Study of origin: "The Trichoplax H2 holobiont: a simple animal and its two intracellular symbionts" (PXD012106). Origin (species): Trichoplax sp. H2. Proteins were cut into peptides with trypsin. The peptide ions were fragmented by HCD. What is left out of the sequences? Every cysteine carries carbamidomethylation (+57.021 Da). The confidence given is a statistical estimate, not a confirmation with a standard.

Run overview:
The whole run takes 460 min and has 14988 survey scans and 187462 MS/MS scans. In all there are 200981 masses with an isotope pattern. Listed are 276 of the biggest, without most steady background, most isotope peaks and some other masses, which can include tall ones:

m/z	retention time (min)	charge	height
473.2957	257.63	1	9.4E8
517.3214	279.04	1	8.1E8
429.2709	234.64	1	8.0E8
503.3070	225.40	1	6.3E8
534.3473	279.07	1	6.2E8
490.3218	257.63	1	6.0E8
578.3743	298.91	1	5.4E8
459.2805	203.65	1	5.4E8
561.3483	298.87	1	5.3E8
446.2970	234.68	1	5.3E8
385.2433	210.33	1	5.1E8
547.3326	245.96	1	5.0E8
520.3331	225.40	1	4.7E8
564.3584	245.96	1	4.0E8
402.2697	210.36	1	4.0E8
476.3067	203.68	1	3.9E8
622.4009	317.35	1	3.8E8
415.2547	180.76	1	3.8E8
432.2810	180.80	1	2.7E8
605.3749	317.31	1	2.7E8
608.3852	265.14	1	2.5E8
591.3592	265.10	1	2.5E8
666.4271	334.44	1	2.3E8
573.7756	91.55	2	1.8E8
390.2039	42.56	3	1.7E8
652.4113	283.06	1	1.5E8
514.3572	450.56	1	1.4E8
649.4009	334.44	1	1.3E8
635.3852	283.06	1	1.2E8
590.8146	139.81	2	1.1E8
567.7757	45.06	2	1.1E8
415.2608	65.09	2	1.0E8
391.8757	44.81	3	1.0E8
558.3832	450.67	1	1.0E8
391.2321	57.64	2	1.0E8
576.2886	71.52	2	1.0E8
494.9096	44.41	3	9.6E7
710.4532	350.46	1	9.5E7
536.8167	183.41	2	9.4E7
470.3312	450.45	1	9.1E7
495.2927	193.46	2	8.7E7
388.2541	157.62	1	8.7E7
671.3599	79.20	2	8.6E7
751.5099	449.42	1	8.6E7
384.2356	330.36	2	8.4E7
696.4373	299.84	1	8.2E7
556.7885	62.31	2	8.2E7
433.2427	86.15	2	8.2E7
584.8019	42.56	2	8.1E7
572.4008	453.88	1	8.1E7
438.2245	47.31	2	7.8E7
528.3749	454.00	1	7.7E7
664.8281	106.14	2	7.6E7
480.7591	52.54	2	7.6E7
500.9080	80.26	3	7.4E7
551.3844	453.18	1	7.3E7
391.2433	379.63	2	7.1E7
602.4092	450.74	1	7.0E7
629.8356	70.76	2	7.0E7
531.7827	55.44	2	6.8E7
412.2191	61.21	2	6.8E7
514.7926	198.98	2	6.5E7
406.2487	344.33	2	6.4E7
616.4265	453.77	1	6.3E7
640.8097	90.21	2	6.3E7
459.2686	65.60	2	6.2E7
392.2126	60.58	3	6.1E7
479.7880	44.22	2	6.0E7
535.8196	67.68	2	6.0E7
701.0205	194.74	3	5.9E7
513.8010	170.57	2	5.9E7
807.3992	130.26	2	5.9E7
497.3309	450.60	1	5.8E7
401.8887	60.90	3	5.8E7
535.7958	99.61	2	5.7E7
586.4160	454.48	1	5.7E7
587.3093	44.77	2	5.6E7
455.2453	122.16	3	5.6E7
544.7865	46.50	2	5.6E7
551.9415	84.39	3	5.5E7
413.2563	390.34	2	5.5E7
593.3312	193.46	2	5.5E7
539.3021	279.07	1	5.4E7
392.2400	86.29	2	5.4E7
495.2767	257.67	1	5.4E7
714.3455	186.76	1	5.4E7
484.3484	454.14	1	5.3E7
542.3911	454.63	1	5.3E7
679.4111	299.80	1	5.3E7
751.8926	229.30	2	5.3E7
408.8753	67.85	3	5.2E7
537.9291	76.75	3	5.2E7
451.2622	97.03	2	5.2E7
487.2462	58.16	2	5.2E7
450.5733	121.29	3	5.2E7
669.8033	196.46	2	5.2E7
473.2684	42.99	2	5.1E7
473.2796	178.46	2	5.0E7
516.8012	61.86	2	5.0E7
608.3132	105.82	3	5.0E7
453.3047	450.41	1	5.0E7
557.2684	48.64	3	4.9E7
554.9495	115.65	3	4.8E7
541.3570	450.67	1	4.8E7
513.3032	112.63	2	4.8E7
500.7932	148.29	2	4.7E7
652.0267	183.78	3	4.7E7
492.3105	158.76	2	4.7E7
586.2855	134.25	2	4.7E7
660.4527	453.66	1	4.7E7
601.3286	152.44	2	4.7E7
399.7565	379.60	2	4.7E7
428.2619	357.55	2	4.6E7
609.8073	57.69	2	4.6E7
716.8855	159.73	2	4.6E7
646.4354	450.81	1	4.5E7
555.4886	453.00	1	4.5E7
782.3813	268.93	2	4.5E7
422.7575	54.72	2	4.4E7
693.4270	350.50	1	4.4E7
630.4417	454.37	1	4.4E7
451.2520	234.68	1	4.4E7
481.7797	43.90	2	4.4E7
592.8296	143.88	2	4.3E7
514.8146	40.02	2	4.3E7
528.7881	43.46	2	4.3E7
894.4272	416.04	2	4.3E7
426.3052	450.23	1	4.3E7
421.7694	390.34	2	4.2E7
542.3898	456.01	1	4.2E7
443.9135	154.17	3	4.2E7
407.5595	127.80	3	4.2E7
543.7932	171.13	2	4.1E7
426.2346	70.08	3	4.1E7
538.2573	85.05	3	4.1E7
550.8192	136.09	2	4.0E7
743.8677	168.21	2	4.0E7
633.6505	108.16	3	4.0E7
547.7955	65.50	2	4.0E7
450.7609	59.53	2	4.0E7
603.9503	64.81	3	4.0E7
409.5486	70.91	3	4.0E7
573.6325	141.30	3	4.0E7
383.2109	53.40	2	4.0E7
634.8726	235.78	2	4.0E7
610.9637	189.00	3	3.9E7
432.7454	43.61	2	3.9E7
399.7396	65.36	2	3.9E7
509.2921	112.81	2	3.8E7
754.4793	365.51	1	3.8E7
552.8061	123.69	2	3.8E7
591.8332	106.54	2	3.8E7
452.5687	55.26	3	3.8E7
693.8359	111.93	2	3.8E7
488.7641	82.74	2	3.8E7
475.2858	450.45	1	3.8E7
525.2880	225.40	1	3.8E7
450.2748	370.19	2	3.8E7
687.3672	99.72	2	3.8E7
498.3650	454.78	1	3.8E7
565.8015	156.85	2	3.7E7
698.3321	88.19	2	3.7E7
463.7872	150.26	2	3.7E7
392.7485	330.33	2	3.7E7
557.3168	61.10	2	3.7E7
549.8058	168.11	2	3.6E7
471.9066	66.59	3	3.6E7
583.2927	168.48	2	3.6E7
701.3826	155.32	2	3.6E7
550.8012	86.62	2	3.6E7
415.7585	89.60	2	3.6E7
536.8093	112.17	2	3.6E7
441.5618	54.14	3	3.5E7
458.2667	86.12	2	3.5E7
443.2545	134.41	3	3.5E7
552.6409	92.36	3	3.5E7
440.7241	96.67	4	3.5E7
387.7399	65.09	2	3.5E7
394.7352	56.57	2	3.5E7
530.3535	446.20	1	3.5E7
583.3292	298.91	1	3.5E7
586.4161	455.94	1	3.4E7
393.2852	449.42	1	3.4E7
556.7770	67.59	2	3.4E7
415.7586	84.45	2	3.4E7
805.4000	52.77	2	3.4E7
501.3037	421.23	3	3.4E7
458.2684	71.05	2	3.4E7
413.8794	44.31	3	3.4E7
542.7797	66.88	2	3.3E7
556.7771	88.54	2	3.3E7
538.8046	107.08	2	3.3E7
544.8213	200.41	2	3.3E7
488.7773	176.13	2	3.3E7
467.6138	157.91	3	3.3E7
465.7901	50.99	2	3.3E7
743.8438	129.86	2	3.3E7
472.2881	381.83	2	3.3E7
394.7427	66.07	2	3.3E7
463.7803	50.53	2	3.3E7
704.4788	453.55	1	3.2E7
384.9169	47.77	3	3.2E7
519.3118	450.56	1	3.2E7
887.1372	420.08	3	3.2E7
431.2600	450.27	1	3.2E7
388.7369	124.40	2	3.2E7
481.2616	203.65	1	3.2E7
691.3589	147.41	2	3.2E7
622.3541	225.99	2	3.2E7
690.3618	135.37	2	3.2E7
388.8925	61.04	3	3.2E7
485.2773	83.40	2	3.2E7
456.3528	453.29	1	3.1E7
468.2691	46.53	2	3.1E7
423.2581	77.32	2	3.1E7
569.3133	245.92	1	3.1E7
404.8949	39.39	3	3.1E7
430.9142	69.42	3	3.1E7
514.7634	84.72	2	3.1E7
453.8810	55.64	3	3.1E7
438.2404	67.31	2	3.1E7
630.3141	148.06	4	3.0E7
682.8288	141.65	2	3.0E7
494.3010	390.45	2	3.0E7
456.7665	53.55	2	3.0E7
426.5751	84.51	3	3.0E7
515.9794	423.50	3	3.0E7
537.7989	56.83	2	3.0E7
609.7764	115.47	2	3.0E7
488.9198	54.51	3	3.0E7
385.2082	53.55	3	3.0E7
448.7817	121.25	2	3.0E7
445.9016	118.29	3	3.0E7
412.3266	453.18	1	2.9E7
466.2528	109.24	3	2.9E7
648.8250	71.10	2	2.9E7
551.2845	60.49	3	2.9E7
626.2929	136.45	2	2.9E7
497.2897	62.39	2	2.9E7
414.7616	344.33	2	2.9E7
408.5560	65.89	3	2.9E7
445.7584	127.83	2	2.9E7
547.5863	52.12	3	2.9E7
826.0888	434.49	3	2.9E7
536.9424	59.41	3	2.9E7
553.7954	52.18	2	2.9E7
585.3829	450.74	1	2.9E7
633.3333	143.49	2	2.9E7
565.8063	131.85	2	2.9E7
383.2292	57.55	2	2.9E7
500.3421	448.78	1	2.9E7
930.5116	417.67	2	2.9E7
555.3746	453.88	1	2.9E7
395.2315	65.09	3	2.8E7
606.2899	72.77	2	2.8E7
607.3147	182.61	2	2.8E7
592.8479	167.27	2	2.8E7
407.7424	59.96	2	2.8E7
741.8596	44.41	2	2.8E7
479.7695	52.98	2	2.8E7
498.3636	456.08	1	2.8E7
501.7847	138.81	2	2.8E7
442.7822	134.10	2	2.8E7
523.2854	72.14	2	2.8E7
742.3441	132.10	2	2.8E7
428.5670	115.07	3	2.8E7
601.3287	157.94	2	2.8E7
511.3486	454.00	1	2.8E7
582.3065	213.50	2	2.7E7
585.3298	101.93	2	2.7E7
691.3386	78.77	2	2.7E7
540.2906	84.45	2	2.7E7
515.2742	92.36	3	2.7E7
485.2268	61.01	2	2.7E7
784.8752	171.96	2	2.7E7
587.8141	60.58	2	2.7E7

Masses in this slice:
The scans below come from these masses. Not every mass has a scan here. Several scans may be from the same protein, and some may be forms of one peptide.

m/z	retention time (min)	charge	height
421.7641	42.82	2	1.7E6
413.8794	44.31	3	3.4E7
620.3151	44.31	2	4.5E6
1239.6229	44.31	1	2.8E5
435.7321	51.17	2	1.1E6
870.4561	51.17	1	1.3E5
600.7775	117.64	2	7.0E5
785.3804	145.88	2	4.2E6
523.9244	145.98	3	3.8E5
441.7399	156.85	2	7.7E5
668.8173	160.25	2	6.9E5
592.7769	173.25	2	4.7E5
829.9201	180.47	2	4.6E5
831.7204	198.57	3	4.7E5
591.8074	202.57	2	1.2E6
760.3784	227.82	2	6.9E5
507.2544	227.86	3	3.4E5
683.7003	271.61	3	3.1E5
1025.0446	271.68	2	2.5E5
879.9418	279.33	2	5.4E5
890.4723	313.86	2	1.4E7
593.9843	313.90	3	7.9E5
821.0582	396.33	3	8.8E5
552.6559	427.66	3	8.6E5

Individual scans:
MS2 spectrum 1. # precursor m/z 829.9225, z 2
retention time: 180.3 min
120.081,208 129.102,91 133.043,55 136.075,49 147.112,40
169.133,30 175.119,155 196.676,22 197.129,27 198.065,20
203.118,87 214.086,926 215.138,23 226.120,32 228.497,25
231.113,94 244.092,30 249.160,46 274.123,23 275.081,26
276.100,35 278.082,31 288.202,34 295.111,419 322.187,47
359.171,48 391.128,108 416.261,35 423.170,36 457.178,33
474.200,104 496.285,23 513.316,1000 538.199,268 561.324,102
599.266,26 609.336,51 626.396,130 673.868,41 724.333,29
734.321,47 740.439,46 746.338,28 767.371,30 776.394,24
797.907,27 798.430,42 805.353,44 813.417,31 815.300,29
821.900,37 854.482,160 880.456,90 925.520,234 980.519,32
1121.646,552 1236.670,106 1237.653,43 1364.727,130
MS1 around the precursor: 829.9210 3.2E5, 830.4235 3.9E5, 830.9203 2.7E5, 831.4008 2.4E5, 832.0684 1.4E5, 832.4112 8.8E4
Fragment matches: 175.12 = y1 +R; 288.20 = y2 +I; 416.26 = y4 +GA; 513.32 = y5 +P; 626.40 = y6 +I; 740.44 = y7 +N; 854.48 = y8 +N; 925.52 = y9 +A; 1121.65 = y11 +PV; 561.32 = y11^2; 1236.67 = y12 +D; 1364.73 = y13 +Q; 295.11 = b2 +FM(+15.99); 423.17 = b3 +Q; 538.20 = b4 +D; 734.32 = b6 +PV; 805.35 = b7 +A; 496.29 = y5-NH3; 673.87 = y13-H2O^2; 231.11 = b2-CH4SO; 359.17 = b3-CH4SO; 474.20 = b4-CH4SO; 169.13 = int. PV-CO; 197.13 = int. PV; 226.12 = int. PGA; 244.09 = int. QD; 276.10 = int. M(+15.99)Q; 391.13 = int. M(+15.99)QD; 609.34 = int. PVANNI; 120.08 = imm F
Possible sequences: {"FM(+15.99)QDPVANNIPGAIR": 0.99}
Source protein: Aminopeptidase (TRIADDRAFT_63983, B3S0G8, Trichoplax adhaerens)

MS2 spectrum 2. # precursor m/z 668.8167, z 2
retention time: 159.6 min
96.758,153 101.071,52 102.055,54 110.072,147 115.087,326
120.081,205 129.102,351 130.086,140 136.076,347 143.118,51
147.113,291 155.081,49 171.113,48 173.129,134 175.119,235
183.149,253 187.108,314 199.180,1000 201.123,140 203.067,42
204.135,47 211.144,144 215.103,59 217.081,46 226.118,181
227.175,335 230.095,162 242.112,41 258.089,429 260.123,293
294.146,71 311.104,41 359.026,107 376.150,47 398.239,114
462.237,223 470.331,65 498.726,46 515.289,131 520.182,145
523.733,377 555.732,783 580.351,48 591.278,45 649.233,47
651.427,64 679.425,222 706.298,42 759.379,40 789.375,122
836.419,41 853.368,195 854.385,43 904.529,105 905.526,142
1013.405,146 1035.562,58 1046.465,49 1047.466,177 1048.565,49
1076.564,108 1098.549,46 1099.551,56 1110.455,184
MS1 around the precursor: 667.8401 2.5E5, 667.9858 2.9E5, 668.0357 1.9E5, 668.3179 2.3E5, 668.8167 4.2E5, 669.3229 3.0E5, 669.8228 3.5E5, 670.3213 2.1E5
Fragment matches: 147.11 = y1 +K; 294.15 = y2 +M(+15.99); 462.24 = y4 +PA; 591.28 = y5 +E; 706.30 = y6 +D; 853.37 = y7 +F; 1013.41 = y8 +C; 1110.46 = y9 +P; 555.73 = y9^2; 227.18 = b2 +IL; 129.10 = y1-H2O; 130.09 = y1-NH3; 398.24 = y4-CH4SO; 789.38 = y7-CH4SO; 1046.47 = y9-CH4SO; 523.73 = y9-CH4SO^2; 199.18 = a2; 520.18 = int. PCFD; 102.06 = imm E; 120.08 = imm F
Possible sequences: {"ILPCFDEPAM(+15.99)K": 0.99}
Source protein: Aminopeptidase (TRIADDRAFT_63983, B3S0G8, Trichoplax adhaerens)

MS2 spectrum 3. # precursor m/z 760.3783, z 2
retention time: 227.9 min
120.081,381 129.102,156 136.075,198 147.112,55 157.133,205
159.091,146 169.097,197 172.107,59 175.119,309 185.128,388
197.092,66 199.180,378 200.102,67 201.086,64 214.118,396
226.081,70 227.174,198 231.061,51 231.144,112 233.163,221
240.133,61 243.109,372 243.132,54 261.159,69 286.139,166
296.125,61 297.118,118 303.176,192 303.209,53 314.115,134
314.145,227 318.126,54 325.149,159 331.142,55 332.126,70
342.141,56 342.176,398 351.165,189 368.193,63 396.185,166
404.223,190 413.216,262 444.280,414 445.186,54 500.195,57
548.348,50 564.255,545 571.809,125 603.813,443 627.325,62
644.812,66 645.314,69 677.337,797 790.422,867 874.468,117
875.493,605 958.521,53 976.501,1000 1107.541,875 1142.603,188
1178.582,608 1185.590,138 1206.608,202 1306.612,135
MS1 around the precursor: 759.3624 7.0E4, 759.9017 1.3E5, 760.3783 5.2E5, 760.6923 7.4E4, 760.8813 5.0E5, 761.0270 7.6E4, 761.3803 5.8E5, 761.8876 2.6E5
Fragment matches: 175.12 = y1 +R; 303.18 = y3 +GA; 404.22 = y4 +T; 564.26 = y5 +C; 677.34 = y6 +L; 790.42 = y7 +L; 976.50 = y8 +W; 1107.54 = y9 +M; 1178.58 = y10 +A; 214.12 = b2 +VN; 342.18 = b3 +Q; 413.22 = b4 +A; 644.81 = y11-H2O^2; 645.31 = y11-NH3^2; 197.09 = b2-NH3; 325.15 = b3-NH3; 396.19 = b4-NH3; 172.11 = int. QA-CO; 199.18 = int. LL-CO; 200.10 = int. QA; 227.17 = int. LL; 243.11 = int. NQ; 314.15 = int. NQA; 318.13 = int. MW; 331.14 = int. QAM; 445.19 = int. NQAM; 159.09 = imm W
Possible sequences: {"VNQAMWLLCTGAR": 0.99}
Source protein: 40S ribosomal protein S5 (TRIADDRAFT_37197, B3RP38, Trichoplax adhaerens)

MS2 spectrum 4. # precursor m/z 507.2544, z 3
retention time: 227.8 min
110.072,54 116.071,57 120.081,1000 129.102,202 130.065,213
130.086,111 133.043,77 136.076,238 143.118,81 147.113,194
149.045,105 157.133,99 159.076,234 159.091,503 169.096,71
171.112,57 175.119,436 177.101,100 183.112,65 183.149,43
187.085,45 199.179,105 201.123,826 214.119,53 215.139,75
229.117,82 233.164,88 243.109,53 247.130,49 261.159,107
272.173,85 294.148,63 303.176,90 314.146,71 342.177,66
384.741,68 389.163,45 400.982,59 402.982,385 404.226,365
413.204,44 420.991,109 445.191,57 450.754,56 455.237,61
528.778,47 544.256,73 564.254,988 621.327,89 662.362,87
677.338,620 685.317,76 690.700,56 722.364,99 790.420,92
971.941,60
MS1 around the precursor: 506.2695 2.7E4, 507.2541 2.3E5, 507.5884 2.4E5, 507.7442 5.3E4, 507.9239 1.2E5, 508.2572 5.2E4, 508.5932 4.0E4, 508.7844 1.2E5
Same neutral mass as scan 3, in a different charge state and at about the same time. Recurring here: that scan's b2, b3, y1, y3, y4, y5, y6 and y7.
Fragment matches: 175.12 = y1 +R; 303.18 = y3 +GA; 404.23 = y4 +T; 564.25 = y5 +C; 677.34 = y6 +L; 790.42 = y7 +L; 214.12 = b2 +VN; 342.18 = b3 +Q; 544.26 = b5 +AM; 314.15 = int. NQA; 389.16 = int. AMW; 133.04 = imm C(cam); 159.09 = imm W
Possible sequences: {"VNQAMWLLCTGAR": 0.99}
Source protein: 40S ribosomal protein S5 (TRIADDRAFT_37197, B3RP38, Trichoplax adhaerens)

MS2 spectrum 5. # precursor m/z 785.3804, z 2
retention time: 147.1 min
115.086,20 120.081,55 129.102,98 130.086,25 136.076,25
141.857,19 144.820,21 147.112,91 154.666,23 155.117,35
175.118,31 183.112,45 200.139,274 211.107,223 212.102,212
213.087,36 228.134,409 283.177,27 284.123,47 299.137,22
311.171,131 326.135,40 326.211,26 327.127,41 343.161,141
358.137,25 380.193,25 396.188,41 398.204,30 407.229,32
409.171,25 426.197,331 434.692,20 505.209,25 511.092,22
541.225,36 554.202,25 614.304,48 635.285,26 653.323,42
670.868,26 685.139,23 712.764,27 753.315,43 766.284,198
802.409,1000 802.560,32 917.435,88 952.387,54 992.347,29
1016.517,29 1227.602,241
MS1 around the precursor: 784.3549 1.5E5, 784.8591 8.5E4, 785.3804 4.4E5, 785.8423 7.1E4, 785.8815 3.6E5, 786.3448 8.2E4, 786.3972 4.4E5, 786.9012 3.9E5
Fragment matches: 147.11 = y1 +K; 407.23 = y3 +PY; 802.41 = y7; 917.44 = y8 +D; 1227.60 = y11 +PNV; 614.30 = y11^2; 228.13 = b2 +NL; 343.16 = b3 +D; 653.32 = b6 +PNV; 129.10 = y1-H2O; 130.09 = y1-NH3; 211.11 = b2-NH3; 326.14 = b3-NH3; 200.14 = a2; 212.10 = int. PN; 213.09 = int. DP; 299.14 = int. PSN; 311.17 = int. PNV; 327.13 = int. DPN; 396.19 = int. PPSN; 426.20 = int. DPNV; 136.08 = imm Y
Possible sequences: {"NLDPNVDPPSNPYK": 0.99}
Source protein: Aminopeptidase (TRIADDRAFT_63983, B3S0G8, Trichoplax adhaerens)

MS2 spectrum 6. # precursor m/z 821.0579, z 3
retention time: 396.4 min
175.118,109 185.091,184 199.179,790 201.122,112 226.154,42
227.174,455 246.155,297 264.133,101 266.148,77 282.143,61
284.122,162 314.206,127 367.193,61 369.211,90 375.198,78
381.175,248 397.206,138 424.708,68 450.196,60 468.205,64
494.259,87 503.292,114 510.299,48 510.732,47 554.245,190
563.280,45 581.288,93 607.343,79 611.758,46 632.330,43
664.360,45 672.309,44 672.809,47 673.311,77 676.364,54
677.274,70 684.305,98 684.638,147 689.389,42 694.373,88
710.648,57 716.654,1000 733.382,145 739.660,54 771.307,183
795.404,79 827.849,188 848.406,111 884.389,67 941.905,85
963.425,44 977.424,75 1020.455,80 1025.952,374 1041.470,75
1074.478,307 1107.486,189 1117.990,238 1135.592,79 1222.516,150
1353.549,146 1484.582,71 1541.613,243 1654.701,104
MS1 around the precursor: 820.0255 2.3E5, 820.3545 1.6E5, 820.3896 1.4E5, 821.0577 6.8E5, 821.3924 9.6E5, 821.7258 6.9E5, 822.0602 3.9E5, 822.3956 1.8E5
Fragment matches: 175.12 = y1 +R; 246.16 = y2 +A; 375.20 = y3 +E; 503.29 = y4 +K; 632.33 = y5 +E; 733.38 = y6 +T; 367.19 = y6^2; 848.41 = y7 +D; 424.71 = y7^2; 963.43 = y8 +D; 1020.46 = y9 +G; 510.73 = y9^2; 1107.49 = y10 +S; 554.25 = y10^2; 1222.52 = y11 +D; 611.76 = y11^2; 1353.55 = y12 +M; 677.27 = y12^2; 1484.58 = y13 +M; 1541.61 = y14 +G; 771.31 = y14^2; 1654.70 = y15 +L; 827.85 = y15^2; 884.39 = y16^2 +I; 941.91 = y17^2 +D; 977.42 = y18^2 +A; 1025.95 = y19^2 +P; 1074.48 = y20^2 +P; 716.65 = y20^3; 1117.99 = y21^2 +S; 227.17 = b2 +IL; 314.21 = b3 +S; 694.37 = b7; 676.36 = b7-H2O; 199.18 = a2; 185.09 = int. SP; 201.12 = int. LS; 264.13 = int. SPP-H2O; 266.15 = int. PPA; 282.14 = int. SPP; 284.12 = int. PAD; 381.18 = int. PPAD; 397.21 = int. PADI; 494.26 = int. PPADI; 607.34 = int. PPADIL
Possible sequences: {"ILSPPADILGMMDSGDDTEKEAR": 0.99}
Source protein: Aminopeptidase (TRIADDRAFT_63983, B3S0G8, Trichoplax adhaerens)

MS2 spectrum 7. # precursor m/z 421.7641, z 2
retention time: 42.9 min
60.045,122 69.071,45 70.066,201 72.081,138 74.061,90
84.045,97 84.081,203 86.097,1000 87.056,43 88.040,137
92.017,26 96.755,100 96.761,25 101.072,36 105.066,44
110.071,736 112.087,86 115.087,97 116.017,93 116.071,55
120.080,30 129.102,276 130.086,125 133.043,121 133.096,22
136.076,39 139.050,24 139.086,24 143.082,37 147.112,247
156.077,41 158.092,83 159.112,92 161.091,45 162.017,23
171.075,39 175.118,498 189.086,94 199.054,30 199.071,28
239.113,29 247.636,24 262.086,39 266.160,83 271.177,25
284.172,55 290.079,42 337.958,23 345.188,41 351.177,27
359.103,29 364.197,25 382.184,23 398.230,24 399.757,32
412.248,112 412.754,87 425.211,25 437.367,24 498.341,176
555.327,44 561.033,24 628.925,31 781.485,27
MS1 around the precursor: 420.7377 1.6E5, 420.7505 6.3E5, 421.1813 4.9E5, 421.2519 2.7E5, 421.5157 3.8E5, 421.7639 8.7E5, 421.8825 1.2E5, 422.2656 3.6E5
Fragment matches: 175.12 = y1 +R; 498.34 = y4 +PII; 189.09 = b2 +ST; 345.19 = b3 +R; 555.33 = b5 +PI; 158.09 = y1-NH3; 271.18 = y2-NH3; 171.08 = b2-H2O; 425.21 = b4-NH3; 60.05 = a1; 161.09 = a2; 412.75 = precursor-H2O^2; 70.07 = imm P; 74.06 = imm T; 86.10 = imm L/I; 112.09 = imm R-NH3
Possible sequences: {"STRPIIR": 0.80}
Source protein: Aminopeptidase (TRIADDRAFT_63983, B3S0G8, Trichoplax adhaerens), if the peptide is right

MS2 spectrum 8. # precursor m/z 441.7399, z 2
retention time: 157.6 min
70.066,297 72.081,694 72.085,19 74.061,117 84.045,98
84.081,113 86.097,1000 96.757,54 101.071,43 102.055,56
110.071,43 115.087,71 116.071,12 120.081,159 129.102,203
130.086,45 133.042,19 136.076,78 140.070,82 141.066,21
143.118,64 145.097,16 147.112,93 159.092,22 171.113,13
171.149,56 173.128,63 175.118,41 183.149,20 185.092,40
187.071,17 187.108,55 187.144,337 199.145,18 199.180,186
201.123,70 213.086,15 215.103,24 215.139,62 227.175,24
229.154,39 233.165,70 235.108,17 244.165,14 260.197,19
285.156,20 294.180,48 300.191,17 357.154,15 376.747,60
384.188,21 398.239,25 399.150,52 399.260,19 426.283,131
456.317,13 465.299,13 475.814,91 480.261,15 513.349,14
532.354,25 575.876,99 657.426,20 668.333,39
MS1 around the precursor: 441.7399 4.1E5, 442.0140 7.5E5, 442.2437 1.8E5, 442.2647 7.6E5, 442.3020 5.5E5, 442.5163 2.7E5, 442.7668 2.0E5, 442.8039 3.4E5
Fragment matches: 147.11 = y1 +K; 294.18 = y2 +F; 480.26 = y3 +W; 668.33 = y5 +ST; 215.14 = b2 +TL; 129.10 = y1-H2O; 130.09 = y1-NH3; 74.06 = a1; 187.14 = a2; 84.08 = imm K-NH3; 86.10 = imm L/I; 120.08 = imm F; 159.09 = imm W
Possible sequences: {"TLSTWFK": 0.85}
Source protein: Aminopeptidase (TRIADDRAFT_63983, B3S0G8, Trichoplax adhaerens)

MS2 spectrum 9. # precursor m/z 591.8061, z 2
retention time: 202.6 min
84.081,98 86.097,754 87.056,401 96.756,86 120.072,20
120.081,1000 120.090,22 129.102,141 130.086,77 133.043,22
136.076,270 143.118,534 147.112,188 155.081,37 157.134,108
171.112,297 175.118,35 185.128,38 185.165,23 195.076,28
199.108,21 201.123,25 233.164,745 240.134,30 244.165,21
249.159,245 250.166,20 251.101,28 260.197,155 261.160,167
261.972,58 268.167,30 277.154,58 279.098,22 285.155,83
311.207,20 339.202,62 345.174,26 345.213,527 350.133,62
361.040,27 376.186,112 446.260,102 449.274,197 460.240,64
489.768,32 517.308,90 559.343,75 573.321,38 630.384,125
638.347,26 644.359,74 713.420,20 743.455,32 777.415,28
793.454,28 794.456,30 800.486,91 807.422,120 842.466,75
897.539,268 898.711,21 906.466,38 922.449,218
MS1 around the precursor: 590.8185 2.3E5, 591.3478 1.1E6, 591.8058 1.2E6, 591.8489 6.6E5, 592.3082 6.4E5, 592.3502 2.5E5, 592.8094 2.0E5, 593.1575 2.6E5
Fragment matches: 147.11 = y1 +K; 345.21 = y3 +PT; 460.24 = y4 +D; 573.32 = y5 +I; 644.36 = y6 +A; 807.42 = y7 +Y; 922.45 = y8 +D; 261.16 = b2 +FL; 376.19 = b3 +D; 129.10 = y1-H2O; 130.09 = y1-NH3; 233.16 = a2; 157.13 = int. AI-CO; 185.13 = int. AI; 199.11 = int. PT; 251.10 = int. DY-CO; 279.10 = int. DY; 350.13 = int. DYA; 84.08 = imm K-NH3; 86.10 = imm L/I; 120.08 = imm F; 136.08 = imm Y
Possible sequences: {"FLDYAIDPTK": 0.99}
Source protein: Aminopeptidase (TRIADDRAFT_63983, B3S0G8, Trichoplax adhaerens)
Likely also present: GLNPGLAIGEIK (2+), giving 171.11 = b2; 260.20 = y2; 285.16 = b3; 446.26 = y4; 559.34 = y5; 630.38 = y6; 793.45 = b9; 800.49 = y8; 897.54 = y9

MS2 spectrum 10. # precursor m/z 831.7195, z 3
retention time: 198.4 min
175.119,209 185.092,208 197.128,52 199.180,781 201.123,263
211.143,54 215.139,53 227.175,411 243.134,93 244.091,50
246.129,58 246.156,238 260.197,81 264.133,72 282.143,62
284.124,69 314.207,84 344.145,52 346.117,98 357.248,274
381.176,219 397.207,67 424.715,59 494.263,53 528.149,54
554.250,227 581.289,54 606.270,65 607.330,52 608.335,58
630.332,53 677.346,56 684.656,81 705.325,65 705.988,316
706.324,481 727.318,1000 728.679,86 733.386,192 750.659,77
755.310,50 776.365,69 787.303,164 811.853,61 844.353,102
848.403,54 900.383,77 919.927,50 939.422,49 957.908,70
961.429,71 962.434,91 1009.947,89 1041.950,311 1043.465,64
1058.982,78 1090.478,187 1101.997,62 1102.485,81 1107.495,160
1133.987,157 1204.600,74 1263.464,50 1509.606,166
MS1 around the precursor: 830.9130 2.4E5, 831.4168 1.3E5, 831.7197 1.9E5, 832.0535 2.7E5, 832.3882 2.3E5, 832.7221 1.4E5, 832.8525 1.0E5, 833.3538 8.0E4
Relative to scan 6, the neutral mass is about 31.98 Da heavier. The peaks in common include that scan's b3, y1, y2, y6, y7, y7^2, y10 and y10^2. Moved by the same mass, divided by the ion's charge: scan 6's y14^2 to 787.30, y16^2 to 900.38, y17^2 to 957.91, y19^2 to 1041.95, y20^2 to 1090.48.
Fragment matches: 175.12 = y1 +R; 246.16 = y2 +A; 733.39 = y6; 848.40 = y7 +D; 424.72 = y7^2; 1107.50 = y10 +SGD; 554.25 = y10^2; 787.30 = y14^2; 900.38 = y16^2 +IL; 957.91 = y17^2 +D; 1041.95 = y19^2 +PA; 1090.48 = y20^2 +P; 727.32 = y20^3; 1133.99 = y21^2 +S; 227.18 = b2 +IL; 314.21 = b3 +S; 1509.61 = y14-CH4SO; 755.31 = y14-CH4SO^2; 1009.95 = y19-CH4SO^2; 1102.00 = y21-CH4SO^2; 199.18 = a2; 264.13 = int. SPP-H2O; 282.14 = int. SPP; 284.12 = int. PAD; 381.18 = int. PPAD; 397.21 = int. PADI; 494.26 = int. PPADI
Possible sequences: {"ILSPPADILGM(+15.99)M(+15.99)DSGDDTEKEAR": 0.99}
Source protein: Aminopeptidase (TRIADDRAFT_63983, B3S0G8, Trichoplax adhaerens)

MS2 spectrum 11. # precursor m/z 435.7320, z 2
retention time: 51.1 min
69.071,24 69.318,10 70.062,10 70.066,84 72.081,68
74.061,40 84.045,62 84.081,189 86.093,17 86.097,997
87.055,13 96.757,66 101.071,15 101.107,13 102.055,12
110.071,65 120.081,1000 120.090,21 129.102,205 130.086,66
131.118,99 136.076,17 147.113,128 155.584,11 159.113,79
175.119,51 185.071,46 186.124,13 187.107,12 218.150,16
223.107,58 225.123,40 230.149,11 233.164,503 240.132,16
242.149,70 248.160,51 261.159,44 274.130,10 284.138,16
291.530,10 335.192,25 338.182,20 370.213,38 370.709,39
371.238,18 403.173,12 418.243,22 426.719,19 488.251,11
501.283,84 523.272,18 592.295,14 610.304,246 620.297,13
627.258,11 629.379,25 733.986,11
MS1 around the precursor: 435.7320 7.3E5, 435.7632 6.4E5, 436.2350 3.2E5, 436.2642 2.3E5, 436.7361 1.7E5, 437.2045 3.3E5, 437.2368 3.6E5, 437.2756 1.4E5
Fragment matches: 147.11 = y1 +K; 248.16 = y2 +T; 335.19 = y3 +S; 523.27 = y5 +ST; 610.30 = y6 +S; 261.16 = b2 +FL; 129.10 = y1-H2O; 130.09 = y1-NH3; 230.15 = y2-H2O; 592.30 = y6-H2O; 233.16 = a2; 74.06 = imm T; 84.08 = imm K-NH3; 86.10 = imm L/I; 101.11 = imm K; 120.08 = imm F
Possible sequences: {"FLSSTSTK": 0.98}
Source protein: Aminopeptidase (TRIADDRAFT_63983, B3S0G8, Trichoplax adhaerens)

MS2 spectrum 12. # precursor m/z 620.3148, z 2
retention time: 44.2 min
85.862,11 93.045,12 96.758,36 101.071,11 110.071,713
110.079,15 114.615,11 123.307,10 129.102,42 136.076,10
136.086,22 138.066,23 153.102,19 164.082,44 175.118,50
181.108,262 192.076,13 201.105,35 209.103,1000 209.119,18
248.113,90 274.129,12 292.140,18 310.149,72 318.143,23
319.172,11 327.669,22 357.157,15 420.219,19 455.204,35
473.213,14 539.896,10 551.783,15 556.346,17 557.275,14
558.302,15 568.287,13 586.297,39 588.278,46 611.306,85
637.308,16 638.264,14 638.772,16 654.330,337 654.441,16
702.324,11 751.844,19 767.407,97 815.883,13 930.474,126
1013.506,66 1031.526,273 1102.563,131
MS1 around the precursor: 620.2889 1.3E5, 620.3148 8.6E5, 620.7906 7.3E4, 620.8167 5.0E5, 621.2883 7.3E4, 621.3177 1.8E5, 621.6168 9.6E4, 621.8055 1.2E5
Fragment matches: 175.12 = y1 +R; 319.17 = y3 +SG; 420.22 = y4 +T; 557.28 = y5 +H; 654.33 = y6 +P; 327.67 = y6^2; 767.41 = y7 +L; 930.47 = y8 +Y; 1031.53 = y9 +T; 1102.56 = y10 +A; 551.78 = y10^2; 209.10 = b2 +HA; 310.15 = b3 +T; 473.21 = b4 +Y; 586.30 = b5 +L; 637.31 = y6-NH3; 1013.51 = y9-H2O; 292.14 = b3-H2O; 455.20 = b4-H2O; 568.29 = b5-H2O; 181.11 = a2; 558.30 = a5; 611.31 = precursor-H2O^2; 110.07 = imm H; 136.08 = imm Y
Possible sequences: {"HATYLPHTSGR": 0.99}
Source protein: 40S ribosomal protein S5 (TRIADDRAFT_37197, B3RP38, Trichoplax adhaerens)

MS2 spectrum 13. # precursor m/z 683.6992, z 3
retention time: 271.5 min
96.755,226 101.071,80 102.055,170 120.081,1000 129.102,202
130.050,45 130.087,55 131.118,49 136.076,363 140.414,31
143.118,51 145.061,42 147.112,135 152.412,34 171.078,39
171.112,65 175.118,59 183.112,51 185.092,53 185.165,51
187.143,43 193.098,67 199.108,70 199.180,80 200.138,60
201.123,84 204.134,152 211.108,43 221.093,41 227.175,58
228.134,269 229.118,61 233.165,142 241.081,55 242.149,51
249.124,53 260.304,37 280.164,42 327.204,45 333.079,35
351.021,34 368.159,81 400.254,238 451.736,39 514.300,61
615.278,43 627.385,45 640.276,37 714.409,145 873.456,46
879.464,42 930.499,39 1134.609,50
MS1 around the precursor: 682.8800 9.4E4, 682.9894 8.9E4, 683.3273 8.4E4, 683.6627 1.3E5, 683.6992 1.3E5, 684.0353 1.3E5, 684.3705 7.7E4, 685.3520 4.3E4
Fragment matches: 147.11 = y1 +K; 204.13 = y2 +G; 400.25 = y4 +PV; 514.30 = y5 +N; 627.39 = y6 +L; 714.41 = y7 +S; 1134.61 = y11; 228.13 = b2 +IN; 129.10 = y1-H2O; 130.09 = y1-NH3; 211.11 = b2-NH3; 200.14 = a2; 183.11 = int. SL-H2O; 185.09 = int. PS; 201.12 = int. SL; 120.08 = imm F
Possible sequences: {"INPSSTTTIFSSVSLNPVGK": 0.90}
Source protein: Aminopeptidase (TRIADDRAFT_63983, B3S0G8, Trichoplax adhaerens)

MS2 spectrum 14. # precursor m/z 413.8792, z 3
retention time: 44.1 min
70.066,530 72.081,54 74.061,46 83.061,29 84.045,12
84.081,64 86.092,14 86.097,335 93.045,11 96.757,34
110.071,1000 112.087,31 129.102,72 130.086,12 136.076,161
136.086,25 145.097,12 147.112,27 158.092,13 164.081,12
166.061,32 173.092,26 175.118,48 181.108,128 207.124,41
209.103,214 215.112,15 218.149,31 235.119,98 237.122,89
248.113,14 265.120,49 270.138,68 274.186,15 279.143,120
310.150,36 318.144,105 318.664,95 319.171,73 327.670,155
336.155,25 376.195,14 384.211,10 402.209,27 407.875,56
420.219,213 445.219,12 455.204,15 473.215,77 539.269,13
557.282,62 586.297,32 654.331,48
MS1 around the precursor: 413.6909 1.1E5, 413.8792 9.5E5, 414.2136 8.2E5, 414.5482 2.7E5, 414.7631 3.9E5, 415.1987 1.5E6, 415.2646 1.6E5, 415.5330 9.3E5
The same neutral mass as scan 12, in a different charge state and at about the same time. Recurring here: scan 12's b4, b5, y1, y3, y4, y5, y6 and y6^2.
Fragment matches: 175.12 = y1 +R; 319.17 = y3 +SG; 420.22 = y4 +T; 557.28 = y5 +H; 279.14 = y5^2; 654.33 = y6 +P; 327.67 = y6^2; 384.21 = y7^2 +L; 209.10 = b2 +HA; 310.15 = b3 +T; 473.22 = b4 +Y; 586.30 = b5 +L; 158.09 = y1-NH3; 215.11 = y2-NH3; 402.21 = y4-H2O; 539.27 = y5-H2O; 270.14 = y5-H2O^2; 318.66 = y6-H2O^2; 455.20 = b4-H2O; 181.11 = a2; 445.22 = a4; 407.88 = precursor-H2O^3; 145.10 = int. AT-CO; 173.09 = int. AT; 207.12 = int. PH-CO; 235.12 = int. PH; 237.12 = int. TY-CO; 265.12 = int. TY; 318.14 = int. ATY-H2O; 336.16 = int. ATY; 70.07 = imm P; 74.06 = imm T; 86.10 = imm L/I; 110.07 = imm H; 112.09 = imm R-NH3; 136.08 = imm Y
Possible sequences: {"HATYLPHTSGR": 0.99}
Source protein: 40S ribosomal protein S5 (TRIADDRAFT_37197, B3RP38, Trichoplax adhaerens)

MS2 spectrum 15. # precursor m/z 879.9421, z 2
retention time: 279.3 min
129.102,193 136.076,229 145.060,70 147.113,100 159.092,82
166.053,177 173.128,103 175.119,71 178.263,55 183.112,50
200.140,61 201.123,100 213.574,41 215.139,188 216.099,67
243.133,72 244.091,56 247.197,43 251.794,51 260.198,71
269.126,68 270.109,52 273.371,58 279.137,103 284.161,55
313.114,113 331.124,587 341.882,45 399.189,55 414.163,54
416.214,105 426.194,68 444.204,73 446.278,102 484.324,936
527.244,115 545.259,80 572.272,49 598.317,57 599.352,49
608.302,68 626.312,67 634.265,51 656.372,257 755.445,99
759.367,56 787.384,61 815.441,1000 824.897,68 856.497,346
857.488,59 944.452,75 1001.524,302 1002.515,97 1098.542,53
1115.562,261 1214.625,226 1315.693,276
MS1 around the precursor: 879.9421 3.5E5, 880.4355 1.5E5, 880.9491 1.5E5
Fragment matches: 147.11 = y1 +K; 260.20 = y2 +I; 446.28 = y3 +W; 815.44 = y7; 1001.52 = y8 +W; 1115.56 = y9 +N; 1214.63 = y10 +V; 1315.69 = y11 +T; 145.06 = b2 +SG; 216.10 = b3 +A; 331.12 = b4 +D; 444.20 = b5 +L; 545.26 = b6 +T; 944.45 = b9 +VNW; 1098.54 = b11 +PG; 129.10 = y1-H2O; 313.11 = b4-H2O; 426.19 = b5-H2O; 527.24 = b6-H2O; 626.31 = b7-H2O; 416.21 = a5; 173.13 = int. TV-CO; 183.11 = int. TV-H2O; 201.12 = int. TV; 215.14 = int. LT; 244.09 = int. GAD; 269.13 = int. PGN; 159.09 = imm W
Possible sequences: {"SGADLTVNWPGNTWIK": 0.99}
Source protein: Aminopeptidase (TRIADDRAFT_63983, B3S0G8, Trichoplax adhaerens)

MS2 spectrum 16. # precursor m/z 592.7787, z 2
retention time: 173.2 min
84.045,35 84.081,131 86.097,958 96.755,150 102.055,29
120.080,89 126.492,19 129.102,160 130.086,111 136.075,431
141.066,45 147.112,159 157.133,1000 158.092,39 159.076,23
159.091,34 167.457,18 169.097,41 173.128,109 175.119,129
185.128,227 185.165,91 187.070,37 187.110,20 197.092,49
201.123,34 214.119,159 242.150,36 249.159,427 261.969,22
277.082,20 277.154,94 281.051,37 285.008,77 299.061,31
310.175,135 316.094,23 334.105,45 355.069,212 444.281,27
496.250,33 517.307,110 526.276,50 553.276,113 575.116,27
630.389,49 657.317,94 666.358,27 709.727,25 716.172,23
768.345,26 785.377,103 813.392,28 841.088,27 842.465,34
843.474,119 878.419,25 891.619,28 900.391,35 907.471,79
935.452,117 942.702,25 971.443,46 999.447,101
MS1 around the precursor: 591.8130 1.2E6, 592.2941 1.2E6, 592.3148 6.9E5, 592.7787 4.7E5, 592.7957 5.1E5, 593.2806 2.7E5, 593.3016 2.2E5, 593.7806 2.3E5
Fragment matches: 175.12 = y1 +R; 526.28 = y4 +GFF; 657.32 = y5 +M; 785.38 = y6 +Q; 971.44 = y8 +AD; 214.12 = b2 +VN; 158.09 = y1-NH3; 768.35 = y6-NH3; 197.09 = b2-NH3; 84.05 = imm Q-NH3; 120.08 = imm F
Possible sequences: {"VNADQMGFFR": 0.90}
Source protein: Aminopeptidase (TRIADDRAFT_63983, B3S0G8, Trichoplax adhaerens)
Likely also present: ALGEM(+15.99)IGWYK (2+), giving 147.11 = y1; 185.13 = b2; 242.15 = b3; 310.18 = y2; 553.28 = y4; 666.36 = y5; 813.39 = y6

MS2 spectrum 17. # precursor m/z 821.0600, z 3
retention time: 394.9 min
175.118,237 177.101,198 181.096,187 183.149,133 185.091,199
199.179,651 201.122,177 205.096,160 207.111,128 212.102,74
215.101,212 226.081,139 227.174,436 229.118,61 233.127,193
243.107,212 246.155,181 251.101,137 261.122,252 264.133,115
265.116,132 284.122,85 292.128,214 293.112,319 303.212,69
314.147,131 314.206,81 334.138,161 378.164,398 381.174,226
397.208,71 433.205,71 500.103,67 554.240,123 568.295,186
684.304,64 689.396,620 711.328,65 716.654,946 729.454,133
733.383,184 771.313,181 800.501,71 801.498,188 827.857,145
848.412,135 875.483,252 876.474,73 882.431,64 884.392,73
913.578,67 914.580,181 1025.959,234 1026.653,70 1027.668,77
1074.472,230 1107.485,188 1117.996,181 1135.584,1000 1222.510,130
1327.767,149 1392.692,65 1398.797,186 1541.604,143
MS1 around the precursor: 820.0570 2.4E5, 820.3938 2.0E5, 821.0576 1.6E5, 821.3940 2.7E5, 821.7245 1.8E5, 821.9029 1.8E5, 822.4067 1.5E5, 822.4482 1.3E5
Same precursor as scan 6, but 2 min earlier. The peaks in common include that scan's y14, y14^2, y15^2, y16^2, y19^2, y20^2, y20^3 and y21^2.
Fragment matches: 175.12 = y1 +R; 246.16 = y2 +A; 733.38 = y6; 848.41 = y7 +D; 1107.49 = y10 +SGD; 554.24 = y10^2; 1222.51 = y11 +D; 1541.60 = y14 +GMM; 771.31 = y14^2; 827.86 = y15^2 +L; 884.39 = y16^2 +I; 1025.96 = y19^2 +PAD; 1074.47 = y20^2 +P; 716.65 = y20^3; 1118.00 = y21^2 +S; 227.17 = b2 +IL; 314.21 = b3 +S; 199.18 = a2; 284.12 = int. PAD; 381.17 = int. PPAD; 397.21 = int. PADI
Possible sequences: {"ILSPPADILGMMDSGDDTEKEAR": 0.99}
Source protein: Aminopeptidase (TRIADDRAFT_63983, B3S0G8, Trichoplax adhaerens)

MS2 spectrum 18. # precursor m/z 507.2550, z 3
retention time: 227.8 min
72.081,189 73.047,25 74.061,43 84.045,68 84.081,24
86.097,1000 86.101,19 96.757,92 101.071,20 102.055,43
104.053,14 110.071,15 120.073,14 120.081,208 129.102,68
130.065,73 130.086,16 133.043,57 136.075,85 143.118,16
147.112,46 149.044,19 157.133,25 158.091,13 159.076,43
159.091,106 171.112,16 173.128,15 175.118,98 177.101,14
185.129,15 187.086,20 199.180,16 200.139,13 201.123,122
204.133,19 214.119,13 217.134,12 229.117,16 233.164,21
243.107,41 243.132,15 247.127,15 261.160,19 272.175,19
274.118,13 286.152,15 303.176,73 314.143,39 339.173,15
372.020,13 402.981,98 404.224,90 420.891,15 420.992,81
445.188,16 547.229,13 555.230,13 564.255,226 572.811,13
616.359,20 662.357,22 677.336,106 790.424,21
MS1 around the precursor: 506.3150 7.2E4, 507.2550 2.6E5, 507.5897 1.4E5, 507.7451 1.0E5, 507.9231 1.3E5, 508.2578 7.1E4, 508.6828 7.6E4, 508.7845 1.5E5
The same neutral mass as scan 3, at another charge and at about the same time. Recurring here: scan 3's b2, y1, y3, y4, y5, y6 and y7.
Fragment matches: 175.12 = y1 +R; 303.18 = y3 +GA; 404.22 = y4 +T; 564.26 = y5 +C; 677.34 = y6 +L; 339.17 = y6^2; 790.42 = y7 +L; 214.12 = b2 +VN; 158.09 = y1-NH3; 286.15 = y3-NH3; 547.23 = y5-NH3; 274.12 = y5-NH3^2; 159.08 = int. TG; 243.11 = int. NQ; 314.14 = int. NQA; 445.19 = int. NQAM; 72.08 = imm V; 74.06 = imm T; 84.05 = imm Q-NH3; 86.10 = imm L/I; 101.07 = imm Q; 104.05 = imm M; 133.04 = imm C(cam); 159.09 = imm W
Possible sequences: {"VNQAMWLLCTGAR": 0.99}
Source protein: 40S ribosomal protein S5 (TRIADDRAFT_37197, B3RP38, Trichoplax adhaerens)

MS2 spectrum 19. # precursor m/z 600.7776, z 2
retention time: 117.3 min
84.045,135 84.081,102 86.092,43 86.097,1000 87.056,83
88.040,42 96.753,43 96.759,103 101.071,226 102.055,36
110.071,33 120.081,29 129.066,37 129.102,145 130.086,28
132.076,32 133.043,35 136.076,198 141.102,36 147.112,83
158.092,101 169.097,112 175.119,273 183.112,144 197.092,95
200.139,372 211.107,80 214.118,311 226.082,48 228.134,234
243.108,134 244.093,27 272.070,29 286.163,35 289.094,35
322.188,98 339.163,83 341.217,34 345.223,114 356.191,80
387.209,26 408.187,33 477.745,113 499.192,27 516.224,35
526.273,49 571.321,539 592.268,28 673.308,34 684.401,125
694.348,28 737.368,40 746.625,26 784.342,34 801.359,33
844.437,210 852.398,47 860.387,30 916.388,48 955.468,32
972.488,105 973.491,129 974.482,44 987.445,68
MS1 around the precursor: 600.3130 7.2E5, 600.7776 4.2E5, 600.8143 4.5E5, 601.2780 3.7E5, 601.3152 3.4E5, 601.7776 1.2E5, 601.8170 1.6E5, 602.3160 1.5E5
Against scan 16, the neutral mass is about 16.00 Da heavier. Shared peaks include scan 16's b2, y1 and y4. Shifted by that mass: that scan's y5 to 673.31, y6 to 801.36, y8 to 987.45.
Fragment matches: 175.12 = y1 +R; 322.19 = y2 +F; 526.27 = y4 +GF; 673.31 = y5 +M(+15.99); 801.36 = y6 +Q; 916.39 = y7 +D; 987.45 = y8 +A; 214.12 = b2 +VN; 158.09 = y1-NH3; 737.37 = y6-CH4SO; 784.34 = y6-NH3; 852.40 = y7-CH4SO; 197.09 = b2-NH3; 592.27 = precursor-NH3^2; 84.05 = imm Q-NH3; 87.06 = imm N; 88.04 = imm D; 101.07 = imm Q; 120.08 = imm F
Possible sequences: {"VNADQM(+15.99)GFFR": 0.99}
Source protein: Aminopeptidase (TRIADDRAFT_63983, B3S0G8, Trichoplax adhaerens)
Likely also present: INQCLPEGIR (2+), giving 228.13 = b2; 345.22 = y3; 356.19 = b3; 516.22 = b4; 571.32 = y5; 684.40 = y6; 972.49 = y8

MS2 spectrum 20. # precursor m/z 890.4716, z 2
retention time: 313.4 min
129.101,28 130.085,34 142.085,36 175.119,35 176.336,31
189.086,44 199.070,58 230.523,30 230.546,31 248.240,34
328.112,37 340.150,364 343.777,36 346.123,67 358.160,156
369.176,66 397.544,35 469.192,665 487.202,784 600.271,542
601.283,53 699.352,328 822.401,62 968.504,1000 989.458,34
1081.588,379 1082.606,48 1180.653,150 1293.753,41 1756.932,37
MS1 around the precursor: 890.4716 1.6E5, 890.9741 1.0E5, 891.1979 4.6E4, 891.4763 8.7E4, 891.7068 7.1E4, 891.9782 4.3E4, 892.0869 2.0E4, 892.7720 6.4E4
Fragment matches: 968.50 = y9; 1081.59 = y10 +L; 1180.65 = y11 +V; 1293.75 = y12 +I; 142.09 = b1 +(+42.01)-V; 358.16 = b3 +DT; 487.20 = b4 +E; 699.35 = b6 +IV; 129.10 = y1-H2O; 130.09 = y1-NH3; 340.15 = b3-H2O; 469.19 = b4-H2O; 328.11 = int. DTE-H2O; 346.12 = int. DTE; 369.18 = int. PAAE
Possible sequences: {"(+42.01)-VDTEIVLPAAEPQEVK": 0.90}
Source protein: 40S ribosomal protein S5 (TRIADDRAFT_37197, B3RP38, Trichoplax adhaerens)

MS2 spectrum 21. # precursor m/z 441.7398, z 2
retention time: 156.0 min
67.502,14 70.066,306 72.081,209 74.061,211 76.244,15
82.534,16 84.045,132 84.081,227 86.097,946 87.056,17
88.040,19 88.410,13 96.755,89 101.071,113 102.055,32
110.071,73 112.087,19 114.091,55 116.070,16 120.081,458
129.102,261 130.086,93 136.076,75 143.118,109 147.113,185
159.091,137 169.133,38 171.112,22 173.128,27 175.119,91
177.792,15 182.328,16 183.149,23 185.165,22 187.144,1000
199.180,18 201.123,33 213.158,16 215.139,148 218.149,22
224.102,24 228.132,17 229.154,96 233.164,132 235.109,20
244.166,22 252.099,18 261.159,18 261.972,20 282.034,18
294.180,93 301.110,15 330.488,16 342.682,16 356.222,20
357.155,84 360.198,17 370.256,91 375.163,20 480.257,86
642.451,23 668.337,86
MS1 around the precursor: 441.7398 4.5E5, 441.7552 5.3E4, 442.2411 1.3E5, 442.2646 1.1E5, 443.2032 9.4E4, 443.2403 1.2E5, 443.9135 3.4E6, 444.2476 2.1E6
The same precursor as scan 8, but 2 min earlier. Shared peaks include that scan's b2, y1, y2, y3 and y5.
Fragment matches: 147.11 = y1 +K; 294.18 = y2 +F; 480.26 = y3 +W; 668.34 = y5 +ST; 215.14 = b2 +TL; 129.10 = y1-H2O; 130.09 = y1-NH3; 74.06 = a1; 187.14 = a2; 173.13 = int. LS-CO; 201.12 = int. LS; 357.16 = int. STW-H2O; 375.16 = int. STW; 84.08 = imm K-NH3; 86.10 = imm L/I; 120.08 = imm F; 159.09 = imm W
Possible sequences: {"TLSTWFK": 0.70}
Source protein: Aminopeptidase (TRIADDRAFT_63983, B3S0G8, Trichoplax adhaerens), if the peptide is right

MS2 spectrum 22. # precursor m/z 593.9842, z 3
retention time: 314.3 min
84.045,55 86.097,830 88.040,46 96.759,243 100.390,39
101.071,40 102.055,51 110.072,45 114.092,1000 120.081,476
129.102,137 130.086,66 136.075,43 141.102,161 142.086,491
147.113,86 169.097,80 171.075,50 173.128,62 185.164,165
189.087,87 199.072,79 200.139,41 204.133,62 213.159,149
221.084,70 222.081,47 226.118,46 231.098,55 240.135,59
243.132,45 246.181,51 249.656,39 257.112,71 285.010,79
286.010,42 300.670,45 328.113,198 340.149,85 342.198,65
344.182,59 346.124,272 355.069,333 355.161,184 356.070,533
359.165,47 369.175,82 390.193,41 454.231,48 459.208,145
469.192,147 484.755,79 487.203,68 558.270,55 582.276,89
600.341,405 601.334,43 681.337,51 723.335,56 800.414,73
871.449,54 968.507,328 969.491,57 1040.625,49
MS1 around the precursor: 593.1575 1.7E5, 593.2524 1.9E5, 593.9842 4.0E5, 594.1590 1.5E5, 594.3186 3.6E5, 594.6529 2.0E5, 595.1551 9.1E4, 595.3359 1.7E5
Same neutral mass as scan 20, at another charge. Shared peaks include scan 20's b1, b4 and y9.
Fragment matches: 147.11 = y1 +K; 246.18 = y2 +V; 600.34 = y5 +PQE; 300.67 = y5^2; 800.41 = y7 +AE; 871.45 = y8 +A; 968.51 = y9 +P; 484.76 = y9^2; 142.09 = b1 +(+42.01)-V; 257.11 = b2 +D; 487.20 = b4 +TE; 129.10 = y1-H2O; 130.09 = y1-NH3; 340.15 = b3-H2O; 469.19 = b4-H2O; 582.28 = b5-H2O; 681.34 = b6-H2O; 114.09 = a1; 459.21 = a4; 141.10 = int. PA-CO; 169.10 = int. PA; 185.16 = int. IV-CO; 213.16 = int. IV; 226.12 = int. PQ; 231.10 = int. TE; 240.14 = int. PAA; 243.13 = int. EI; 328.11 = int. DTE-H2O; 344.18 = int. TEI; 346.12 = int. DTE; 355.16 = int. EPQ; 369.18 = int. PAAE; 454.23 = int. PQEV; 84.05 = imm E-H2O; 86.10 = imm L/I; 88.04 = imm D; 101.07 = imm Q; 102.06 = imm E
Possible sequences: {"(+42.01)-VDTEIVLPAAEPQEVK": 0.99}
Source protein: 40S ribosomal protein S5 (TRIADDRAFT_37197, B3RP38, Trichoplax adhaerens)

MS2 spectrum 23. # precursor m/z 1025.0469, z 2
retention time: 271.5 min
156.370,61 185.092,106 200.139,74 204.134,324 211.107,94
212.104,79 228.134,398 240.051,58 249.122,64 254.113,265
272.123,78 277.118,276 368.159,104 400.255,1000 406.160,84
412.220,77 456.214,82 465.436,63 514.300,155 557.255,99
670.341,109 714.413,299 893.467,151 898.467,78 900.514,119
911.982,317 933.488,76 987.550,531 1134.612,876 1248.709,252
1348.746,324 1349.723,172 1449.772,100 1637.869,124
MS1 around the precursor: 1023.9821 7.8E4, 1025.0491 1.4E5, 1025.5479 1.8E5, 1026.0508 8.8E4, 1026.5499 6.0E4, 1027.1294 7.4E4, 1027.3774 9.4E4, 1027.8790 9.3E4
Same neutral mass as scan 13, in a different charge state and at about the same time. Shared peaks include scan 13's b2, y2, y4, y5, y7 and y11.
Fragment matches: 204.13 = y2 +GK; 400.26 = y4 +PV; 514.30 = y5 +N; 714.41 = y7 +SL; 900.51 = y9 +SV; 987.55 = y10 +S; 1134.61 = y11 +F; 1348.75 = y13 +TI; 1637.87 = y16 +STT; 228.13 = b2 +IN; 412.22 = b4 +PS; 211.11 = b2-NH3; 200.14 = a2; 185.09 = int. PS; 212.10 = int. NP; 254.11 = int. PSS-H2O; 272.12 = int. PSS
Possible sequences: {"INPSSTTTIFSSVSLNPVGK": 0.99}
Source protein: Aminopeptidase (TRIADDRAFT_63983, B3S0G8, Trichoplax adhaerens)

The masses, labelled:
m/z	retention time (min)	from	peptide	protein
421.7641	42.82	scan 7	STRPIIR (uncertain)	Aminopeptidase (B3S0G8), if the peptide is right
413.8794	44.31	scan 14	HATYLPHTSGR	40S ribosomal protein S5 (B3RP38)
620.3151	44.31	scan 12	HATYLPHTSGR	40S ribosomal protein S5 (B3RP38)
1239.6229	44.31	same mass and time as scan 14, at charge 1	HATYLPHTSGR	40S ribosomal protein S5 (B3RP38)
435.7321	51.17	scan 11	FLSSTSTK	Aminopeptidase (B3S0G8)
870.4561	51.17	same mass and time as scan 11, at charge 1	FLSSTSTK	Aminopeptidase (B3S0G8)
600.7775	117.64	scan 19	VNADQM(+15.99)GFFR	Aminopeptidase (B3S0G8)
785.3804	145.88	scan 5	NLDPNVDPPSNPYK	Aminopeptidase (B3S0G8)
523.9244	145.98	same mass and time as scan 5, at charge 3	NLDPNVDPPSNPYK	Aminopeptidase (B3S0G8)
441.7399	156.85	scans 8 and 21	TLSTWFK	Aminopeptidase (B3S0G8)
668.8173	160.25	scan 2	ILPCFDEPAM(+15.99)K	Aminopeptidase (B3S0G8)
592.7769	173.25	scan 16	VNADQMGFFR	Aminopeptidase (B3S0G8)
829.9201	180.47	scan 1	FM(+15.99)QDPVANNIPGAIR	Aminopeptidase (B3S0G8)
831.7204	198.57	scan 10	ILSPPADILGM(+15.99)M(+15.99)DSGDDTEKEAR	Aminopeptidase (B3S0G8)
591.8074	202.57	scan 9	FLDYAIDPTK	Aminopeptidase (B3S0G8)
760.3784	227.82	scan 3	VNQAMWLLCTGAR	40S ribosomal protein S5 (B3RP38)
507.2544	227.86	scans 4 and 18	VNQAMWLLCTGAR	40S ribosomal protein S5 (B3RP38)
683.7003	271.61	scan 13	INPSSTTTIFSSVSLNPVGK	Aminopeptidase (B3S0G8)
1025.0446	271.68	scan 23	INPSSTTTIFSSVSLNPVGK	Aminopeptidase (B3S0G8)
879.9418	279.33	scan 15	SGADLTVNWPGNTWIK	Aminopeptidase (B3S0G8)
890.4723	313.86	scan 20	(+42.01)-VDTEIVLPAAEPQEVK	40S ribosomal protein S5 (B3RP38)
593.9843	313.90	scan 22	(+42.01)-VDTEIVLPAAEPQEVK	40S ribosomal protein S5 (B3RP38)
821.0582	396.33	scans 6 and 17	ILSPPADILGMMDSGDDTEKEAR	Aminopeptidase (B3S0G8)
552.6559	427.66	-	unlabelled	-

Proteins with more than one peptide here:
- Scans 1, 2, 5, 6, 8, 9, 10, 11, 13, 15, 16, 17, 19 and 23: 10 peptides of Aminopeptidase (TRIADDRAFT_63983, B3S0G8, Trichoplax adhaerens). These scans cover residues 211-221, 358-365, 549-562, 592-617, 643-665, 691-705, 756-785 and 864-870 of its 874 residues. Scans 7 and 21 may belong here too.
- Scans 3, 4, 12, 14, 18, 20 and 22: 3 peptides of 40S ribosomal protein S5 (TRIADDRAFT_37197, B3RP38, Trichoplax adhaerens). These scans cover residues 2-17, 44-54 and 146-158 of its 203 residues.